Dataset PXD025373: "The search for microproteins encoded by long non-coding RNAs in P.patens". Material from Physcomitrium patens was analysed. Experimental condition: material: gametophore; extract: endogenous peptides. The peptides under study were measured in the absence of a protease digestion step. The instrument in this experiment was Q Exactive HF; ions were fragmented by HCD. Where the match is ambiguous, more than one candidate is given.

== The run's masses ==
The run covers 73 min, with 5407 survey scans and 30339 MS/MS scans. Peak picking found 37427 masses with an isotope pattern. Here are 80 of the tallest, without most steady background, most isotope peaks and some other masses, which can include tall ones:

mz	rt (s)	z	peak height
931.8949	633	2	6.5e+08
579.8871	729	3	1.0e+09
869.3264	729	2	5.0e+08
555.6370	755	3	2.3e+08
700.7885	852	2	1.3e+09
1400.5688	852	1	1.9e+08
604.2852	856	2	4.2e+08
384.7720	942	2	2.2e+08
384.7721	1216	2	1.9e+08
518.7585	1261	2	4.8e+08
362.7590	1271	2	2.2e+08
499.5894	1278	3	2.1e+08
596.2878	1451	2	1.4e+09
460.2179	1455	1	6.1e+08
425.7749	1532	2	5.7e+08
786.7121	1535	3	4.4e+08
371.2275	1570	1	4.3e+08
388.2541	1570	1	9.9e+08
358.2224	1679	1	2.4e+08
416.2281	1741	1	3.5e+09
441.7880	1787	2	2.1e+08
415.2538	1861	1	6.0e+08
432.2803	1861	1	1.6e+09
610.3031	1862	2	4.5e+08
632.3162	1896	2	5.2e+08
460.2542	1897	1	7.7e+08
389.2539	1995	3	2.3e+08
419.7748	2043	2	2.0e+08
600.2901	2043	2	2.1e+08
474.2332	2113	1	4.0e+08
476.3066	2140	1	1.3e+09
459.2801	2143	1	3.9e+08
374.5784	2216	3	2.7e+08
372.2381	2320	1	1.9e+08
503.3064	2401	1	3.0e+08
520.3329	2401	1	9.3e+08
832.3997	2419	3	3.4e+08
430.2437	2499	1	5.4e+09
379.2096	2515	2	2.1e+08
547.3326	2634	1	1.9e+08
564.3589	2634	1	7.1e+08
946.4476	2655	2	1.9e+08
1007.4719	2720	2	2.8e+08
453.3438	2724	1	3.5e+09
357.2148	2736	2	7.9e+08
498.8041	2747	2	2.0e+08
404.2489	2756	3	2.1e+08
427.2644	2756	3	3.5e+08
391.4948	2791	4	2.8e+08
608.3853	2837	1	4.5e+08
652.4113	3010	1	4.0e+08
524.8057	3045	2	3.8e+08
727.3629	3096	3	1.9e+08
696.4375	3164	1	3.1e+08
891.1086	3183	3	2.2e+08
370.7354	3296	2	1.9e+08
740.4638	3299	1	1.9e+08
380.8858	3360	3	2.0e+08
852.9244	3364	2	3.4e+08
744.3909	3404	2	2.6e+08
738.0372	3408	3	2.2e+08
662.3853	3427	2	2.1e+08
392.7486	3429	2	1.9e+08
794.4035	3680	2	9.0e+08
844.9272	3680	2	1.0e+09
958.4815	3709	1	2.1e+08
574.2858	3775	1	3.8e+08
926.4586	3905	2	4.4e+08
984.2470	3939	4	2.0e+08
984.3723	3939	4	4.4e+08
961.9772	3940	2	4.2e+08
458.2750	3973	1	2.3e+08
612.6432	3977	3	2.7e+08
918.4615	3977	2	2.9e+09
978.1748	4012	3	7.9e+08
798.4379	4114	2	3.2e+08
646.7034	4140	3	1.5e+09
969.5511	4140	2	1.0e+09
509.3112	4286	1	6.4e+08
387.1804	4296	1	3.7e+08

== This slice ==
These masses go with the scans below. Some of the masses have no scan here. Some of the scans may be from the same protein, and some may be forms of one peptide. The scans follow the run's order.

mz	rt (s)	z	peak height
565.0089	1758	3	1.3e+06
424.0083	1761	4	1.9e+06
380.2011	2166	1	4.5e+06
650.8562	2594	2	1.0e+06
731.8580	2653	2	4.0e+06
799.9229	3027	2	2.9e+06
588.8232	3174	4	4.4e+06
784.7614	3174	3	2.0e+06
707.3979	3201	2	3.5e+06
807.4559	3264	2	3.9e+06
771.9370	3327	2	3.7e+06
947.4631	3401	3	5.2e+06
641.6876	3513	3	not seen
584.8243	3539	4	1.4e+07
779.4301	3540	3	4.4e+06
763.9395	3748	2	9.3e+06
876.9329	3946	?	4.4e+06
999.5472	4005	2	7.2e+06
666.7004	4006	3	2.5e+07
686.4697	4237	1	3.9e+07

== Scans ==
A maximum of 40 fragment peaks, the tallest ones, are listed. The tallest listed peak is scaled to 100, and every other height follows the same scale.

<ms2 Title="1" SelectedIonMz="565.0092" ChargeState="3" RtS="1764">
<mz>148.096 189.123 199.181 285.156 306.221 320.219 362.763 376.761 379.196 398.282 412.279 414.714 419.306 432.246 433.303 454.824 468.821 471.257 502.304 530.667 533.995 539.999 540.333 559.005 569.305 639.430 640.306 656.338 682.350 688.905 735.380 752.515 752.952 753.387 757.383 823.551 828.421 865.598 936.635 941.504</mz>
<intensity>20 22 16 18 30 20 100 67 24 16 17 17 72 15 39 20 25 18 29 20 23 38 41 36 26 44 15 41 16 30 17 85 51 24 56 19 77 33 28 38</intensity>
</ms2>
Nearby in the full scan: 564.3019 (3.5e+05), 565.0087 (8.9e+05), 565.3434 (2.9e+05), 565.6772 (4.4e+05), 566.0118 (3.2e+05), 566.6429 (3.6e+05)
Fragment assignments: 189.12 = y2 +LG, 432.25 = y4 +DK, 569.31 = y5 +H, 285.16 = y5²⁺, 656.34 = y6 +S, 757.38 = y7 +T, 379.20 = y7²⁺, 828.42 = y8 +A, 414.71 = y8²⁺, 941.50 = y9 +L, 471.26 = y9²⁺, 639.43 = b6, 320.22 = b6²⁺, 752.52 = b7 +I, 376.76 = b7²⁺, 865.60 = b8 +L, 433.30 = b8²⁺, 936.64 = b9 +A, 468.82 = b9²⁺, 688.91 = b13²⁺, 752.95 = b14²⁺ +K, 559.01 = parent-H2O³⁺
Best candidate: AGKRILILATSHDKLG
Assignment confidence: 0.99

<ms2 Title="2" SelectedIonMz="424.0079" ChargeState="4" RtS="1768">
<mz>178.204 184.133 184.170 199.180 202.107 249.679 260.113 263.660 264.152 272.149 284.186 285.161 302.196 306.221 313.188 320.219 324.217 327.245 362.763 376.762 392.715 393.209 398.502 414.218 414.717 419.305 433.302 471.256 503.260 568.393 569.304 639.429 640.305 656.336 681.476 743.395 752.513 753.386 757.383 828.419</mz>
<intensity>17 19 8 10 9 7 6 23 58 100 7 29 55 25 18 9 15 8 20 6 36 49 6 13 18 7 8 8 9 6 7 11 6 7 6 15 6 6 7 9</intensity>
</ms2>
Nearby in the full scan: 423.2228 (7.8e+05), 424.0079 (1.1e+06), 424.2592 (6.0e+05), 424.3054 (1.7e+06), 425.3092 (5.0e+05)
Same neutral mass as scan 1, in a different charge state and at about the same time. Recurring here: that scan's b7²⁺, b8²⁺, y5, y6, y7, y8, y8²⁺ and y9²⁺.
Fragment assignments: 569.30 = y5, 656.34 = y6 +S, 757.38 = y7 +T, 828.42 = y8 +A, 414.72 = y8²⁺, 471.26 = y9²⁺ +L, 639.43 = b6, 320.22 = b6²⁺, 752.51 = b7 +I, 376.76 = b7²⁺, 433.30 = b8²⁺ +L
Best candidate: AGKRILILATSHDKLG
Assignment confidence: 0.90

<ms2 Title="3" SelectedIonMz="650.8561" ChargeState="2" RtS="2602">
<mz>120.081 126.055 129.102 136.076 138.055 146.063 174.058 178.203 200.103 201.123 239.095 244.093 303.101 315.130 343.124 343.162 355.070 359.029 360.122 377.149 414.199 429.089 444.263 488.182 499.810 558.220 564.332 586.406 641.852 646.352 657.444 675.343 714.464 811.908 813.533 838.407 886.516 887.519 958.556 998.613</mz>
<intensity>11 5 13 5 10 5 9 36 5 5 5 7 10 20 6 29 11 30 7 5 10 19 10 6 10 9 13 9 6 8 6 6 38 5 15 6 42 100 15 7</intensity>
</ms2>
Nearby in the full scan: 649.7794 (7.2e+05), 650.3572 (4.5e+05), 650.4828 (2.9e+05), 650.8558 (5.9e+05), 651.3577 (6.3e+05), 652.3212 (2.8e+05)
Fragment assignments: 586.41 = y5, 657.44 = y6 +A, 714.46 = y7 +G, 813.53 = y8 +V, 998.61 = y10 +GQ, 499.81 = y10²⁺, 564.33 = y11²⁺ +E, 174.06 = b1 +(+42.01)-M, 303.10 = b2 +E, 360.12 = b3 +G, 488.18 = b4 +Q, 146.06 = a1, 641.85 = parent-H2O²⁺, 315.13 = int EGQ, 414.20 = int EGQV
Best candidate: (+42.01)-MEGQVGAGKRIL
Assignment confidence: 0.99

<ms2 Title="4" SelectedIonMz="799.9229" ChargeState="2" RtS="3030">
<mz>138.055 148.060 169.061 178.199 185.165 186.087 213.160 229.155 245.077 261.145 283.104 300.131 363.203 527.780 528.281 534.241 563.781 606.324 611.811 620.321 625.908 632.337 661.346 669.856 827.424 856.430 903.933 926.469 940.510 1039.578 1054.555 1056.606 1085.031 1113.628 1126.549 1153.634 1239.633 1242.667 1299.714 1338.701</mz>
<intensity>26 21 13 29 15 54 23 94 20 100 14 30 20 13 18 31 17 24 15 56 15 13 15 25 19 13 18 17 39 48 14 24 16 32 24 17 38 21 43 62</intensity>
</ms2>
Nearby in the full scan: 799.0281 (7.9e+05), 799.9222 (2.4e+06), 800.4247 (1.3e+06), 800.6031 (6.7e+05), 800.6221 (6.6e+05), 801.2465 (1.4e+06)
Fragment assignments: 148.06 = y1 +E, 261.15 = y2 +L, 1299.71 = y13, 186.09 = b2 +GQ, 300.13 = b3 +N, 926.47 = b10, 1126.55 = b12 +AE, 563.78 = b12²⁺, 1239.63 = b13 +L, 620.32 = b13²⁺, 1338.70 = b14 +V, 669.86 = b14²⁺, 169.06 = b2-NH3, 283.10 = b3-NH3, 611.81 = b13-NH3²⁺, 661.35 = b14-NH3²⁺, 185.17 = int LV-CO, 213.16 = int LV, 528.28 = int PGSSAK
Best candidate: GQNPGSSAKVAELVLE
Assignment confidence: 0.90

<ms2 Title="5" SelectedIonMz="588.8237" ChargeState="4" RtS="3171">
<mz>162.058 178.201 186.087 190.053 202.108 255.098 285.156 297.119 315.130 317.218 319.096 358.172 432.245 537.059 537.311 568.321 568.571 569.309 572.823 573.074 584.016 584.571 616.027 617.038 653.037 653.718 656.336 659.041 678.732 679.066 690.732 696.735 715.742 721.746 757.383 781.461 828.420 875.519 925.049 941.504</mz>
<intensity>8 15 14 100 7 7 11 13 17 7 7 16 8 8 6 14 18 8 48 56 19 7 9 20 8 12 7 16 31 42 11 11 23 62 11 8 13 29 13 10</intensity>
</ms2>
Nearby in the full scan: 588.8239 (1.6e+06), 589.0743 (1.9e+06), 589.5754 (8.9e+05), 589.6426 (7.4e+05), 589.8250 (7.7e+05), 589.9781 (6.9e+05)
Relative to scan 1, this peptide measures about 659.26 Da heavier. Shared peaks include scan 1's y4, y5, y5²⁺, y6, y7, y8 and y9.
Fragment assignments: 317.22 = y3 +KLG, 432.25 = y4 +D, 569.31 = y5 +H, 285.16 = y5²⁺, 656.34 = y6 +S, 757.38 = y7 +T, 828.42 = y8 +A, 941.50 = y9 +L, 875.52 = y17²⁺, 584.02 = y17³⁺, 925.05 = y18²⁺ +V, 617.04 = y18³⁺, 678.73 = y20³⁺ +GQ, 721.75 = y21³⁺ +E, 190.05 = b1 +(+42.01)-M(+15.99), 319.10 = b2 +E, 255.10 = b2-CH4SO, 162.06 = a1, 572.82 = parent-CH4SO⁴⁺, 584.57 = parent-NH3⁴⁺, 186.09 = int GQ, 297.12 = int EGQ-H2O, 315.13 = int EGQ, 573.07 = parent-CH4SO⁴⁺ iso1, 679.07 = y20³⁺ iso1
Best candidate: (+42.01)-M(+15.99)EGQVGAGKRILILATSHDKLG
Assignment confidence: 0.99

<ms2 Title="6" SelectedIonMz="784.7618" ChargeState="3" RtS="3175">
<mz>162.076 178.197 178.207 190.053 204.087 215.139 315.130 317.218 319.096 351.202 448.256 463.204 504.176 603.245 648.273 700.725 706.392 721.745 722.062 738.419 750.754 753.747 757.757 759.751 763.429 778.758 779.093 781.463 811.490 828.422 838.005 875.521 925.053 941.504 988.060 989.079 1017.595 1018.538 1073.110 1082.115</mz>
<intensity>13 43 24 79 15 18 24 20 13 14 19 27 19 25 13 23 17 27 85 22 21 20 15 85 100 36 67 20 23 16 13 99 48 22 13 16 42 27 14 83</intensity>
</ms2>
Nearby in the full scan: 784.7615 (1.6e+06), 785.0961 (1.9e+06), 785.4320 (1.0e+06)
The same neutral mass as scan 5, in a different charge state and at about the same time. The peaks in common include scan 5's b1, b2, y3, y8, y9, y17²⁺, y18²⁺ and y21³⁺.
Fragment assignments: 317.22 = y3 +KLG, 828.42 = y8, 941.50 = y9 +L, 811.49 = y15²⁺, 875.52 = y17²⁺ +GA, 925.05 = y18²⁺ +V, 989.08 = y19²⁺ +Q, 1017.60 = y20²⁺ +G, 1082.12 = y21²⁺ +E, 721.75 = y21³⁺, 190.05 = b1 +(+42.01)-M(+15.99), 319.10 = b2 +E, 504.18 = b4 +GQ, 603.25 = b5 +V, 706.39 = b13²⁺, 1018.54 = b19²⁺, 838.01 = y16-H2O²⁺, 1073.11 = y21-H2O²⁺, 763.43 = parent-CH4SO³⁺, 778.76 = parent-H2O³⁺, 779.09 = parent-NH3³⁺, 315.13 = int EGQ
Best candidate: (+42.01)-M(+15.99)EGQVGAGKRILILATSHDKLG
Assignment confidence: 0.90

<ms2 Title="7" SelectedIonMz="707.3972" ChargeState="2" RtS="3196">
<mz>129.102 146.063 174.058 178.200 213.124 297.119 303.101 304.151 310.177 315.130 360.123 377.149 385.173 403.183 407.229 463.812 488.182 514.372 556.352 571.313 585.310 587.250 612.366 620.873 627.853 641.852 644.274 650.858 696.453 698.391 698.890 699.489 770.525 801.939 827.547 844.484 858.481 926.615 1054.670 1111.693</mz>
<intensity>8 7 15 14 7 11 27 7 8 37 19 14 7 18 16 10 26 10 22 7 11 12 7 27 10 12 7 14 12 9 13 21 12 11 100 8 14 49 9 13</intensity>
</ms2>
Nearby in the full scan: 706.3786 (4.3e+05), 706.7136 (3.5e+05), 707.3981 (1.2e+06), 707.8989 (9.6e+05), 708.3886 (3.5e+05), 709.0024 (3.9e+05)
Against scan 3, the neutral mass is about 113.08 Da heavier. Shared peaks include scan 3's b1, b2, b3 and b4. Moved by the same mass: that scan's y5 to 699.49 (y6 here), y6 to 770.53 (y7 here), y7 to 827.55 (y8 here), y8 to 926.62 (y9 here), y10 to 1111.69 (y11 here).
Fragment assignments: 514.37 = y4, 699.49 = y6 +GK, 770.53 = y7 +A, 827.55 = y8 +G, 926.62 = y9 +V, 463.81 = y9²⁺, 1054.67 = y10 +Q, 1111.69 = y11 +G, 556.35 = y11²⁺, 620.87 = y12²⁺ +E, 174.06 = b1 +(+42.01)-M, 303.10 = b2 +E, 360.12 = b3 +G, 488.18 = b4 +Q, 587.25 = b5 +V, 644.27 = b6 +G, 585.31 = b11²⁺, 641.85 = b12²⁺ +L, 612.37 = y12-NH3²⁺, 146.06 = a1, 698.39 = parent-H2O²⁺, 698.89 = parent-NH3²⁺, 297.12 = int EGQ-H2O, 315.13 = int EGQ
Best candidate: (+42.01)-MEGQVGAGKRILI
Assignment confidence: 0.99

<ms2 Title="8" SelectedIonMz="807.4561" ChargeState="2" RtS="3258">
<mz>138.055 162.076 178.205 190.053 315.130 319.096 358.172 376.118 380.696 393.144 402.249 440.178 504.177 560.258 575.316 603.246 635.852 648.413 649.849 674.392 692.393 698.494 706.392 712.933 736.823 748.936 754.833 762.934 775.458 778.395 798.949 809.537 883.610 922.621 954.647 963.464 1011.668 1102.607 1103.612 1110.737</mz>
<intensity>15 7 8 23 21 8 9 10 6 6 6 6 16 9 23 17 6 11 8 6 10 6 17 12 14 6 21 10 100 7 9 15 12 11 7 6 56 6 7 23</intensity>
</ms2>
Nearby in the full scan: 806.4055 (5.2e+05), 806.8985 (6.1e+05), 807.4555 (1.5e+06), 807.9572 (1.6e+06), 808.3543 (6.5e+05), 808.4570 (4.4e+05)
Against scan 6, this peptide measures about 738.37 Da lighter. The peaks in common include that scan's b1, b2, b4, b5 and b13²⁺. Shifted by that mass, divided by the ion's charge: scan 6's y20²⁺ to 648.41 (y13²⁺ here), y21²⁺ to 712.93 (y14²⁺ here).
Fragment assignments: 698.49 = y6, 883.61 = y8 +GK, 954.65 = y9 +A, 1011.67 = y10 +G, 1110.74 = y11 +V, 648.41 = y13²⁺ +GQ, 712.93 = y14²⁺ +E, 190.05 = b1 +(+42.01)-M(+15.99), 319.10 = b2 +E, 376.12 = b3 +G, 504.18 = b4 +Q, 603.25 = b5 +V, 649.85 = b12²⁺, 706.39 = b13²⁺ +I, 762.93 = b14²⁺ +L, 440.18 = b4-CH4SO, 775.46 = parent-CH4SO²⁺, 798.95 = parent-NH3²⁺, 315.13 = int EGQ
Best candidate: (+42.01)-M(+15.99)EGQVGAGKRILILA
Assignment confidence: 0.99

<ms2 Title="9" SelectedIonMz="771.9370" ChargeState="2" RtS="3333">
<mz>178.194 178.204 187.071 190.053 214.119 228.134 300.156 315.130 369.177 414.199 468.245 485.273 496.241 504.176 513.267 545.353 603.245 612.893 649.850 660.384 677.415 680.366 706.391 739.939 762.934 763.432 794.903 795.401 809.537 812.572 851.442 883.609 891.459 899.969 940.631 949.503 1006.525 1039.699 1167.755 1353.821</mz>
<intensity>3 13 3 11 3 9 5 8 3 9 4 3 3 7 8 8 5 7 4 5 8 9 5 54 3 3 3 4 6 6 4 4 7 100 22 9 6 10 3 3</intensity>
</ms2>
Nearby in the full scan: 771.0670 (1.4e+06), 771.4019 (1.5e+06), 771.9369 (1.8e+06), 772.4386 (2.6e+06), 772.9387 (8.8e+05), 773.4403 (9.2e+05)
Relative to scan 8, the neutral mass is about 71.04 Da lighter. Shared peaks include scan 8's b1, b4, b5, b12²⁺ and b13²⁺. Shifted by that mass, divided by the ion's charge: scan 8's y8 to 812.57 (y7 here), y9 to 883.61 (y8 here), y10 to 940.63 (y9 here), y11 to 1039.70 (y10 here), y13²⁺ to 612.89 (y12²⁺ here).
Fragment assignments: 812.57 = y7, 883.61 = y8 +A, 940.63 = y9 +G, 1039.70 = y10 +V, 1167.76 = y11 +Q, 612.89 = y12²⁺ +G, 1353.82 = y13 +E, 677.42 = y13²⁺, 190.05 = b1 +(+42.01)-M(+15.99), 504.18 = b4 +EGQ, 603.25 = b5 +V, 649.85 = b12²⁺, 706.39 = b13²⁺ +I, 739.94 = parent-CH4SO²⁺, 762.93 = parent-H2O²⁺, 228.13 = int VGA, 315.13 = int EGQ, 414.20 = int EGQV, 763.43 = parent-H2O²⁺ iso1
Best candidate: (+42.01)-M(+15.99)EGQVGAGKRILIL
Assignment confidence: 0.99

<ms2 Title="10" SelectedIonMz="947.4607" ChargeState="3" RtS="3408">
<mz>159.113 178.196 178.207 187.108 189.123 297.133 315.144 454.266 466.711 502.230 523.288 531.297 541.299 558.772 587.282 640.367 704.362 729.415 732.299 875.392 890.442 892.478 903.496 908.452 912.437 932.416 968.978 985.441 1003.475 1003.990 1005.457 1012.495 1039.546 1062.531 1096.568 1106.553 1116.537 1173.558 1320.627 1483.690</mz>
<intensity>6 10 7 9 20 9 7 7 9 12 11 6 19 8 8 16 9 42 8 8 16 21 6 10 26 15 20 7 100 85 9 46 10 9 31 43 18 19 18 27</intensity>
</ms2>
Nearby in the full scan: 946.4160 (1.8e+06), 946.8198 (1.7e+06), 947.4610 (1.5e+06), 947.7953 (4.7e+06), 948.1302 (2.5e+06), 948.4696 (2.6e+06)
Fragment assignments: no assignments
Best candidate: unknown

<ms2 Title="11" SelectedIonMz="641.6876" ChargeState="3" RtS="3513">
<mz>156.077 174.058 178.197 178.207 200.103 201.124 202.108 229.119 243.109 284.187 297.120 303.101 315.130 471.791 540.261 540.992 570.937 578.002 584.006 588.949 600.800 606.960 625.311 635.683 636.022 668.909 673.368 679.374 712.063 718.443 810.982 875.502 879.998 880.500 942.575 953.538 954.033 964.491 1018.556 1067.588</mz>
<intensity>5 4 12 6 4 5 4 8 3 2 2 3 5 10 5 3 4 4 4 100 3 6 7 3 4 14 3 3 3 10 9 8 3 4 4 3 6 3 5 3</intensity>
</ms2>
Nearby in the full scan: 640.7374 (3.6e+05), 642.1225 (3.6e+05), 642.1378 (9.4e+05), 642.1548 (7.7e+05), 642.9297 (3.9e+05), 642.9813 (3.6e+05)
Against scan 7, this peptide measures about 509.26 Da heavier. The peaks in common include that scan's b1 and b2. Shifted by that mass, divided by the ion's charge: scan 7's y9²⁺ to 718.44 (y14²⁺ here), y11²⁺ to 810.98 (y16²⁺ here), y12²⁺ to 875.50 (y17²⁺ here).
Fragment assignments: 156.08 = y1 +H, 243.11 = y2 +S, 668.91 = y13²⁺, 718.44 = y14²⁺ +V, 810.98 = y16²⁺ +GQ, 540.99 = y16³⁺, 875.50 = y17²⁺ +E, 584.01 = y17³⁺, 174.06 = b1 +(+42.01)-M, 303.10 = b2 +E, 635.68 = parent-H2O³⁺, 297.12 = int EGQ-H2O, 315.13 = int EGQ, 636.02 = parent-H2O³⁺ iso1
Best candidate: (+42.01)-MEGQVGAGKRILILATSH
Assignment confidence: 0.90

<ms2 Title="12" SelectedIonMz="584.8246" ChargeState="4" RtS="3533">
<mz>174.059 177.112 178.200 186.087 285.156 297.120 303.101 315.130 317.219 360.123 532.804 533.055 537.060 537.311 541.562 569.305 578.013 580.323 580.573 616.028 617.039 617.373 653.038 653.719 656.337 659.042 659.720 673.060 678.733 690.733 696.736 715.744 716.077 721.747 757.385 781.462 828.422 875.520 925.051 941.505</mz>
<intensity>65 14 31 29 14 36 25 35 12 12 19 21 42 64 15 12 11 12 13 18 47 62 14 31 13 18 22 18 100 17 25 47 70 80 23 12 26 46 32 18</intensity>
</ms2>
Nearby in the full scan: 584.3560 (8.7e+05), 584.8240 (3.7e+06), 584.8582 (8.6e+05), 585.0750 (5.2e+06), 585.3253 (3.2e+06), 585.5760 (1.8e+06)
Relative to scan 6, this peptide measures about 15.99 Da lighter. Shared peaks include scan 6's y3, y8, y9, y17²⁺, y18²⁺ and y21³⁺. Moved by the same mass: that scan's b1 to 174.06, b2 to 303.10.
Fragment assignments: 317.22 = y3 +KLG, 569.31 = y5 +HD, 285.16 = y5²⁺, 656.34 = y6 +S, 757.39 = y7 +T, 828.42 = y8 +A, 941.51 = y9 +L, 875.52 = y17²⁺, 925.05 = y18²⁺ +V, 617.04 = y18³⁺, 659.72 = y19³⁺ +Q, 678.73 = y20³⁺ +G, 721.75 = y21³⁺ +E, 541.56 = y21⁴⁺, 174.06 = b1 +(+42.01)-M, 303.10 = b2 +E, 360.12 = b3 +G, 580.32 = parent-H2O⁴⁺, 580.57 = parent-NH3⁴⁺, 186.09 = int GQ, 297.12 = int EGQ-H2O, 315.13 = int EGQ, 617.37 = y18³⁺ iso1
Best candidate: (+42.01)-MEGQVGAGKRILILATSHDKLG
Assignment confidence: 0.99

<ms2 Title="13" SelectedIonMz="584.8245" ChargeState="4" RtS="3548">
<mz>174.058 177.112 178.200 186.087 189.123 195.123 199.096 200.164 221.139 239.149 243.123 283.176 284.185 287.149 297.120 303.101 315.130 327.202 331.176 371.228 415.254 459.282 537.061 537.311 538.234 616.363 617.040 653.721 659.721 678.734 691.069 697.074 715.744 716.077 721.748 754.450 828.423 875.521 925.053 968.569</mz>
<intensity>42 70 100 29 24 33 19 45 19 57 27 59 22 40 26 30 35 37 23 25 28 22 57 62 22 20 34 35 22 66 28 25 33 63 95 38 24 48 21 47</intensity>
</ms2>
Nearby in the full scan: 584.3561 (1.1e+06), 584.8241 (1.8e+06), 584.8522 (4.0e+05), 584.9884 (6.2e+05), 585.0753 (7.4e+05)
Same precursor as scan 12 and at about the same time. The peaks in common include scan 12's b2, y8, y17²⁺, y18²⁺, y18³⁺, y19³⁺, y20³⁺ and y21³⁺.
Fragment assignments: 189.12 = y2 +LG, 828.42 = y8, 875.52 = y17²⁺, 925.05 = y18²⁺ +V, 617.04 = y18³⁺, 659.72 = y19³⁺ +Q, 678.73 = y20³⁺ +G, 721.75 = y21³⁺ +E, 174.06 = b1 +(+42.01)-M, 303.10 = b2 +E, 186.09 = int GAG, 297.12 = int EGQ-H2O, 315.13 = int EGQ
Best candidate: (+42.01)-MEGQVGAGKRILILATSHDKLG
Assignment confidence: 0.90

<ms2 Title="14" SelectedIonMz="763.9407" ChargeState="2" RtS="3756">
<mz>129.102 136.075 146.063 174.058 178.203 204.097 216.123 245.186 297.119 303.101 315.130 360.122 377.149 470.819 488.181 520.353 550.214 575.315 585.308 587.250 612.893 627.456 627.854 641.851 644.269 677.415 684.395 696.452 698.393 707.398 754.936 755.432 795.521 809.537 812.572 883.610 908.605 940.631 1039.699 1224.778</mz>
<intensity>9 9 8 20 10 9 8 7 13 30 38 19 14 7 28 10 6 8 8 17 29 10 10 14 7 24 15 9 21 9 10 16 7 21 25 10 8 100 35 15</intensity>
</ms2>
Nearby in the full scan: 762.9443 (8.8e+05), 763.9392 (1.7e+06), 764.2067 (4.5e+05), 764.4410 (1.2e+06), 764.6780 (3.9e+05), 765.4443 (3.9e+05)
Against scan 9, this peptide measures about 15.99 Da lighter. Shared peaks include scan 9's y7, y8, y9, y10, y12²⁺ and y13²⁺. Shifted by that mass, divided by the ion's charge: that scan's b1 to 174.06, b4 to 488.18, b5 to 587.25, b12²⁺ to 641.85, b13²⁺ to 698.39.
Fragment assignments: 245.19 = y2 +IL, 627.46 = y5 +RIL, 812.57 = y7 +GK, 883.61 = y8 +A, 940.63 = y9 +G, 470.82 = y9²⁺, 1039.70 = y10 +V, 520.35 = y10²⁺, 1224.78 = y12 +GQ, 612.89 = y12²⁺, 677.42 = y13²⁺ +E, 174.06 = b1 +(+42.01)-M, 303.10 = b2 +E, 360.12 = b3 +G, 488.18 = b4 +Q, 587.25 = b5 +V, 644.27 = b6 +G, 585.31 = b11²⁺, 641.85 = b12²⁺ +L, 698.39 = b13²⁺ +I, 146.06 = a1, 754.94 = parent-H2O²⁺, 755.43 = parent-NH3²⁺, 297.12 = int EGQ-H2O, 315.13 = int EGQ
Best candidate: (+42.01)-MEGQVGAGKRILIL
Assignment confidence: 0.99

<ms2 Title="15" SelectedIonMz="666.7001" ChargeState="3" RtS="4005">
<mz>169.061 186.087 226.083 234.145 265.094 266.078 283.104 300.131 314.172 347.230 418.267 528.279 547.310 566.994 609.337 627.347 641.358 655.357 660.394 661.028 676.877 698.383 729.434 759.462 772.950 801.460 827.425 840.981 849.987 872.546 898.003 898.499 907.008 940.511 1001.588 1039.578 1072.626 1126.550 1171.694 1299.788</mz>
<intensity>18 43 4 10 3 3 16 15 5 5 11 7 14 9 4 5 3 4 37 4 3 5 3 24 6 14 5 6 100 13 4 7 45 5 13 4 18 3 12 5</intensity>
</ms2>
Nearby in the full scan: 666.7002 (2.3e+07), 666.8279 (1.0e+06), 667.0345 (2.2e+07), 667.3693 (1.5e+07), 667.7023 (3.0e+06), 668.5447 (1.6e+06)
Relative to scan 4, this peptide measures about 399.25 Da heavier. The peaks in common include scan 4's b2, b3 and b12. Shifted by that mass: that scan's y1 to 547.31 (y5 here), y2 to 660.39 (y6 here).
Fragment assignments: 234.15 = y2 +SK, 347.23 = y3 +L, 418.27 = y4 +A, 547.31 = y5 +E, 660.39 = y6 +L, 759.46 = y7 +V, 872.55 = y8 +L, 1001.59 = y9 +E, 1072.63 = y10 +A, 1171.69 = y11 +V, 1299.79 = y12 +K, 729.43 = y14²⁺ +SA, 772.95 = y15²⁺ +S, 801.46 = y16²⁺ +G, 849.99 = y17²⁺ +P, 566.99 = y17³⁺, 907.01 = y18²⁺ +N, 186.09 = b2 +GQ, 300.13 = b3 +N, 1126.55 = b12, 840.98 = y17-H2O²⁺, 898.00 = y18-H2O²⁺, 898.50 = y18-NH3²⁺, 169.06 = b2-NH3, 283.10 = b3-NH3, 661.03 = parent-NH3³⁺, 314.17 = int AEL, 528.28 = int PGSSAK
Best candidate: GQNPGSSAKVAELVLEALSK
Assignment confidence: 0.99

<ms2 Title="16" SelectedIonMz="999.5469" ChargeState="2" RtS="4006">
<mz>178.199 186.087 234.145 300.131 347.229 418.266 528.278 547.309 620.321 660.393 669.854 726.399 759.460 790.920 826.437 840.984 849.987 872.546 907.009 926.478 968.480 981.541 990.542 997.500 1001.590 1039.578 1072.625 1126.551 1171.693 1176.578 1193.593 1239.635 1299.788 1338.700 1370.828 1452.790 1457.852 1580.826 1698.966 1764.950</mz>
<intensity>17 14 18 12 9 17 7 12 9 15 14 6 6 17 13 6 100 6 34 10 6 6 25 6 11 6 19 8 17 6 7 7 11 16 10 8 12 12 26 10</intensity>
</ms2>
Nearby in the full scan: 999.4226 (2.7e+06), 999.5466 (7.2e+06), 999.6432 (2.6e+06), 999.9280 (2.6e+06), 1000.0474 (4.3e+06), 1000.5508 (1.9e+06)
Same neutral mass as scan 15, at another charge and at about the same time. Recurring here: scan 15's y7, y8, y9, y10, y11, y12, y17²⁺ and y18²⁺.
Fragment assignments: 234.15 = y2 +SK, 347.23 = y3 +L, 418.27 = y4 +A, 547.31 = y5 +E, 660.39 = y6 +L, 759.46 = y7 +V, 872.55 = y8 +L, 1001.59 = y9 +E, 1072.63 = y10 +A, 1171.69 = y11 +V, 1299.79 = y12 +K, 1370.83 = y13 +A, 1457.85 = y14 +S, 1698.97 = y17 +PGS, 849.99 = y17²⁺, 907.01 = y18²⁺ +N, 186.09 = b2 +GQ, 300.13 = b3 +N, 926.48 = b10, 997.50 = b11 +A, 1126.55 = b12 +E, 1239.64 = b13 +L, 620.32 = b13²⁺, 1338.70 = b14 +V, 669.85 = b14²⁺, 726.40 = b15²⁺ +L, 1580.83 = b16 +E, 790.92 = b16²⁺, 826.44 = b17²⁺ +A, 1764.95 = b18 +L, 840.98 = y17-H2O²⁺, 990.54 = parent-H2O²⁺, 528.28 = int PGSSAK
Best candidate: GQNPGSSAKVAELVLEALSK
Assignment confidence: 0.99

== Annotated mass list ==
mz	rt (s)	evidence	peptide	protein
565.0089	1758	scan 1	AGKRILILATSHDKLG	DJ-1/PfpI domain-containing protein (A9RPR5)
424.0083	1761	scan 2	AGKRILILATSHDKLG	DJ-1/PfpI domain-containing protein (A9RPR5)
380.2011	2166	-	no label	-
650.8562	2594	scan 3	(+42.01)-MEGQVGAGKRIL	DJ-1/PfpI domain-containing protein (A9RPR5)
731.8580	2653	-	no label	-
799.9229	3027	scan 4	GQNPGSSAKVAELVLE	DJ-1/PfpI domain-containing protein (A9RPR5)
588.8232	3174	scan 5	(+42.01)-M(+15.99)EGQVGAGKRILILATSHDKLG	DJ-1/PfpI domain-containing protein (A9RPR5)
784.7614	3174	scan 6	(+42.01)-M(+15.99)EGQVGAGKRILILATSHDKLG	DJ-1/PfpI domain-containing protein (A9RPR5)
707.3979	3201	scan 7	(+42.01)-MEGQVGAGKRILI	DJ-1/PfpI domain-containing protein (A9RPR5)
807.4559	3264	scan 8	(+42.01)-M(+15.99)EGQVGAGKRILILA	DJ-1/PfpI domain-containing protein (A9RPR5)
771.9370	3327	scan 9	(+42.01)-M(+15.99)EGQVGAGKRILIL	DJ-1/PfpI domain-containing protein (A9RPR5)
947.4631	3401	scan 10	no label	-
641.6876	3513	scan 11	(+42.01)-MEGQVGAGKRILILATSH	DJ-1/PfpI domain-containing protein (A9RPR5)
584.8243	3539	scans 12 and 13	(+42.01)-MEGQVGAGKRILILATSHDKLG	DJ-1/PfpI domain-containing protein (A9RPR5)
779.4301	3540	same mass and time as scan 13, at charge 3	(+42.01)-MEGQVGAGKRILILATSHDKLG	DJ-1/PfpI domain-containing protein (A9RPR5)
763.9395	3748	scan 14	(+42.01)-MEGQVGAGKRILIL	DJ-1/PfpI domain-containing protein (A9RPR5)
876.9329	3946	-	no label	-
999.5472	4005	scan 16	GQNPGSSAKVAELVLEALSK	DJ-1/PfpI domain-containing protein (A9RPR5)
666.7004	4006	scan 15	GQNPGSSAKVAELVLEALSK	DJ-1/PfpI domain-containing protein (A9RPR5)
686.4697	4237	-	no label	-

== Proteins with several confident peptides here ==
- Scans 1, 2, 3, 4, 5, 6, 7, 8, 9, 11, 12, 13, 14, 15 and 16: 9 peptides of DJ-1/PfpI domain-containing protein (LOC112288629, A9RPR5). These scans cover residues 1-22 and 214-233 of its 233 residues.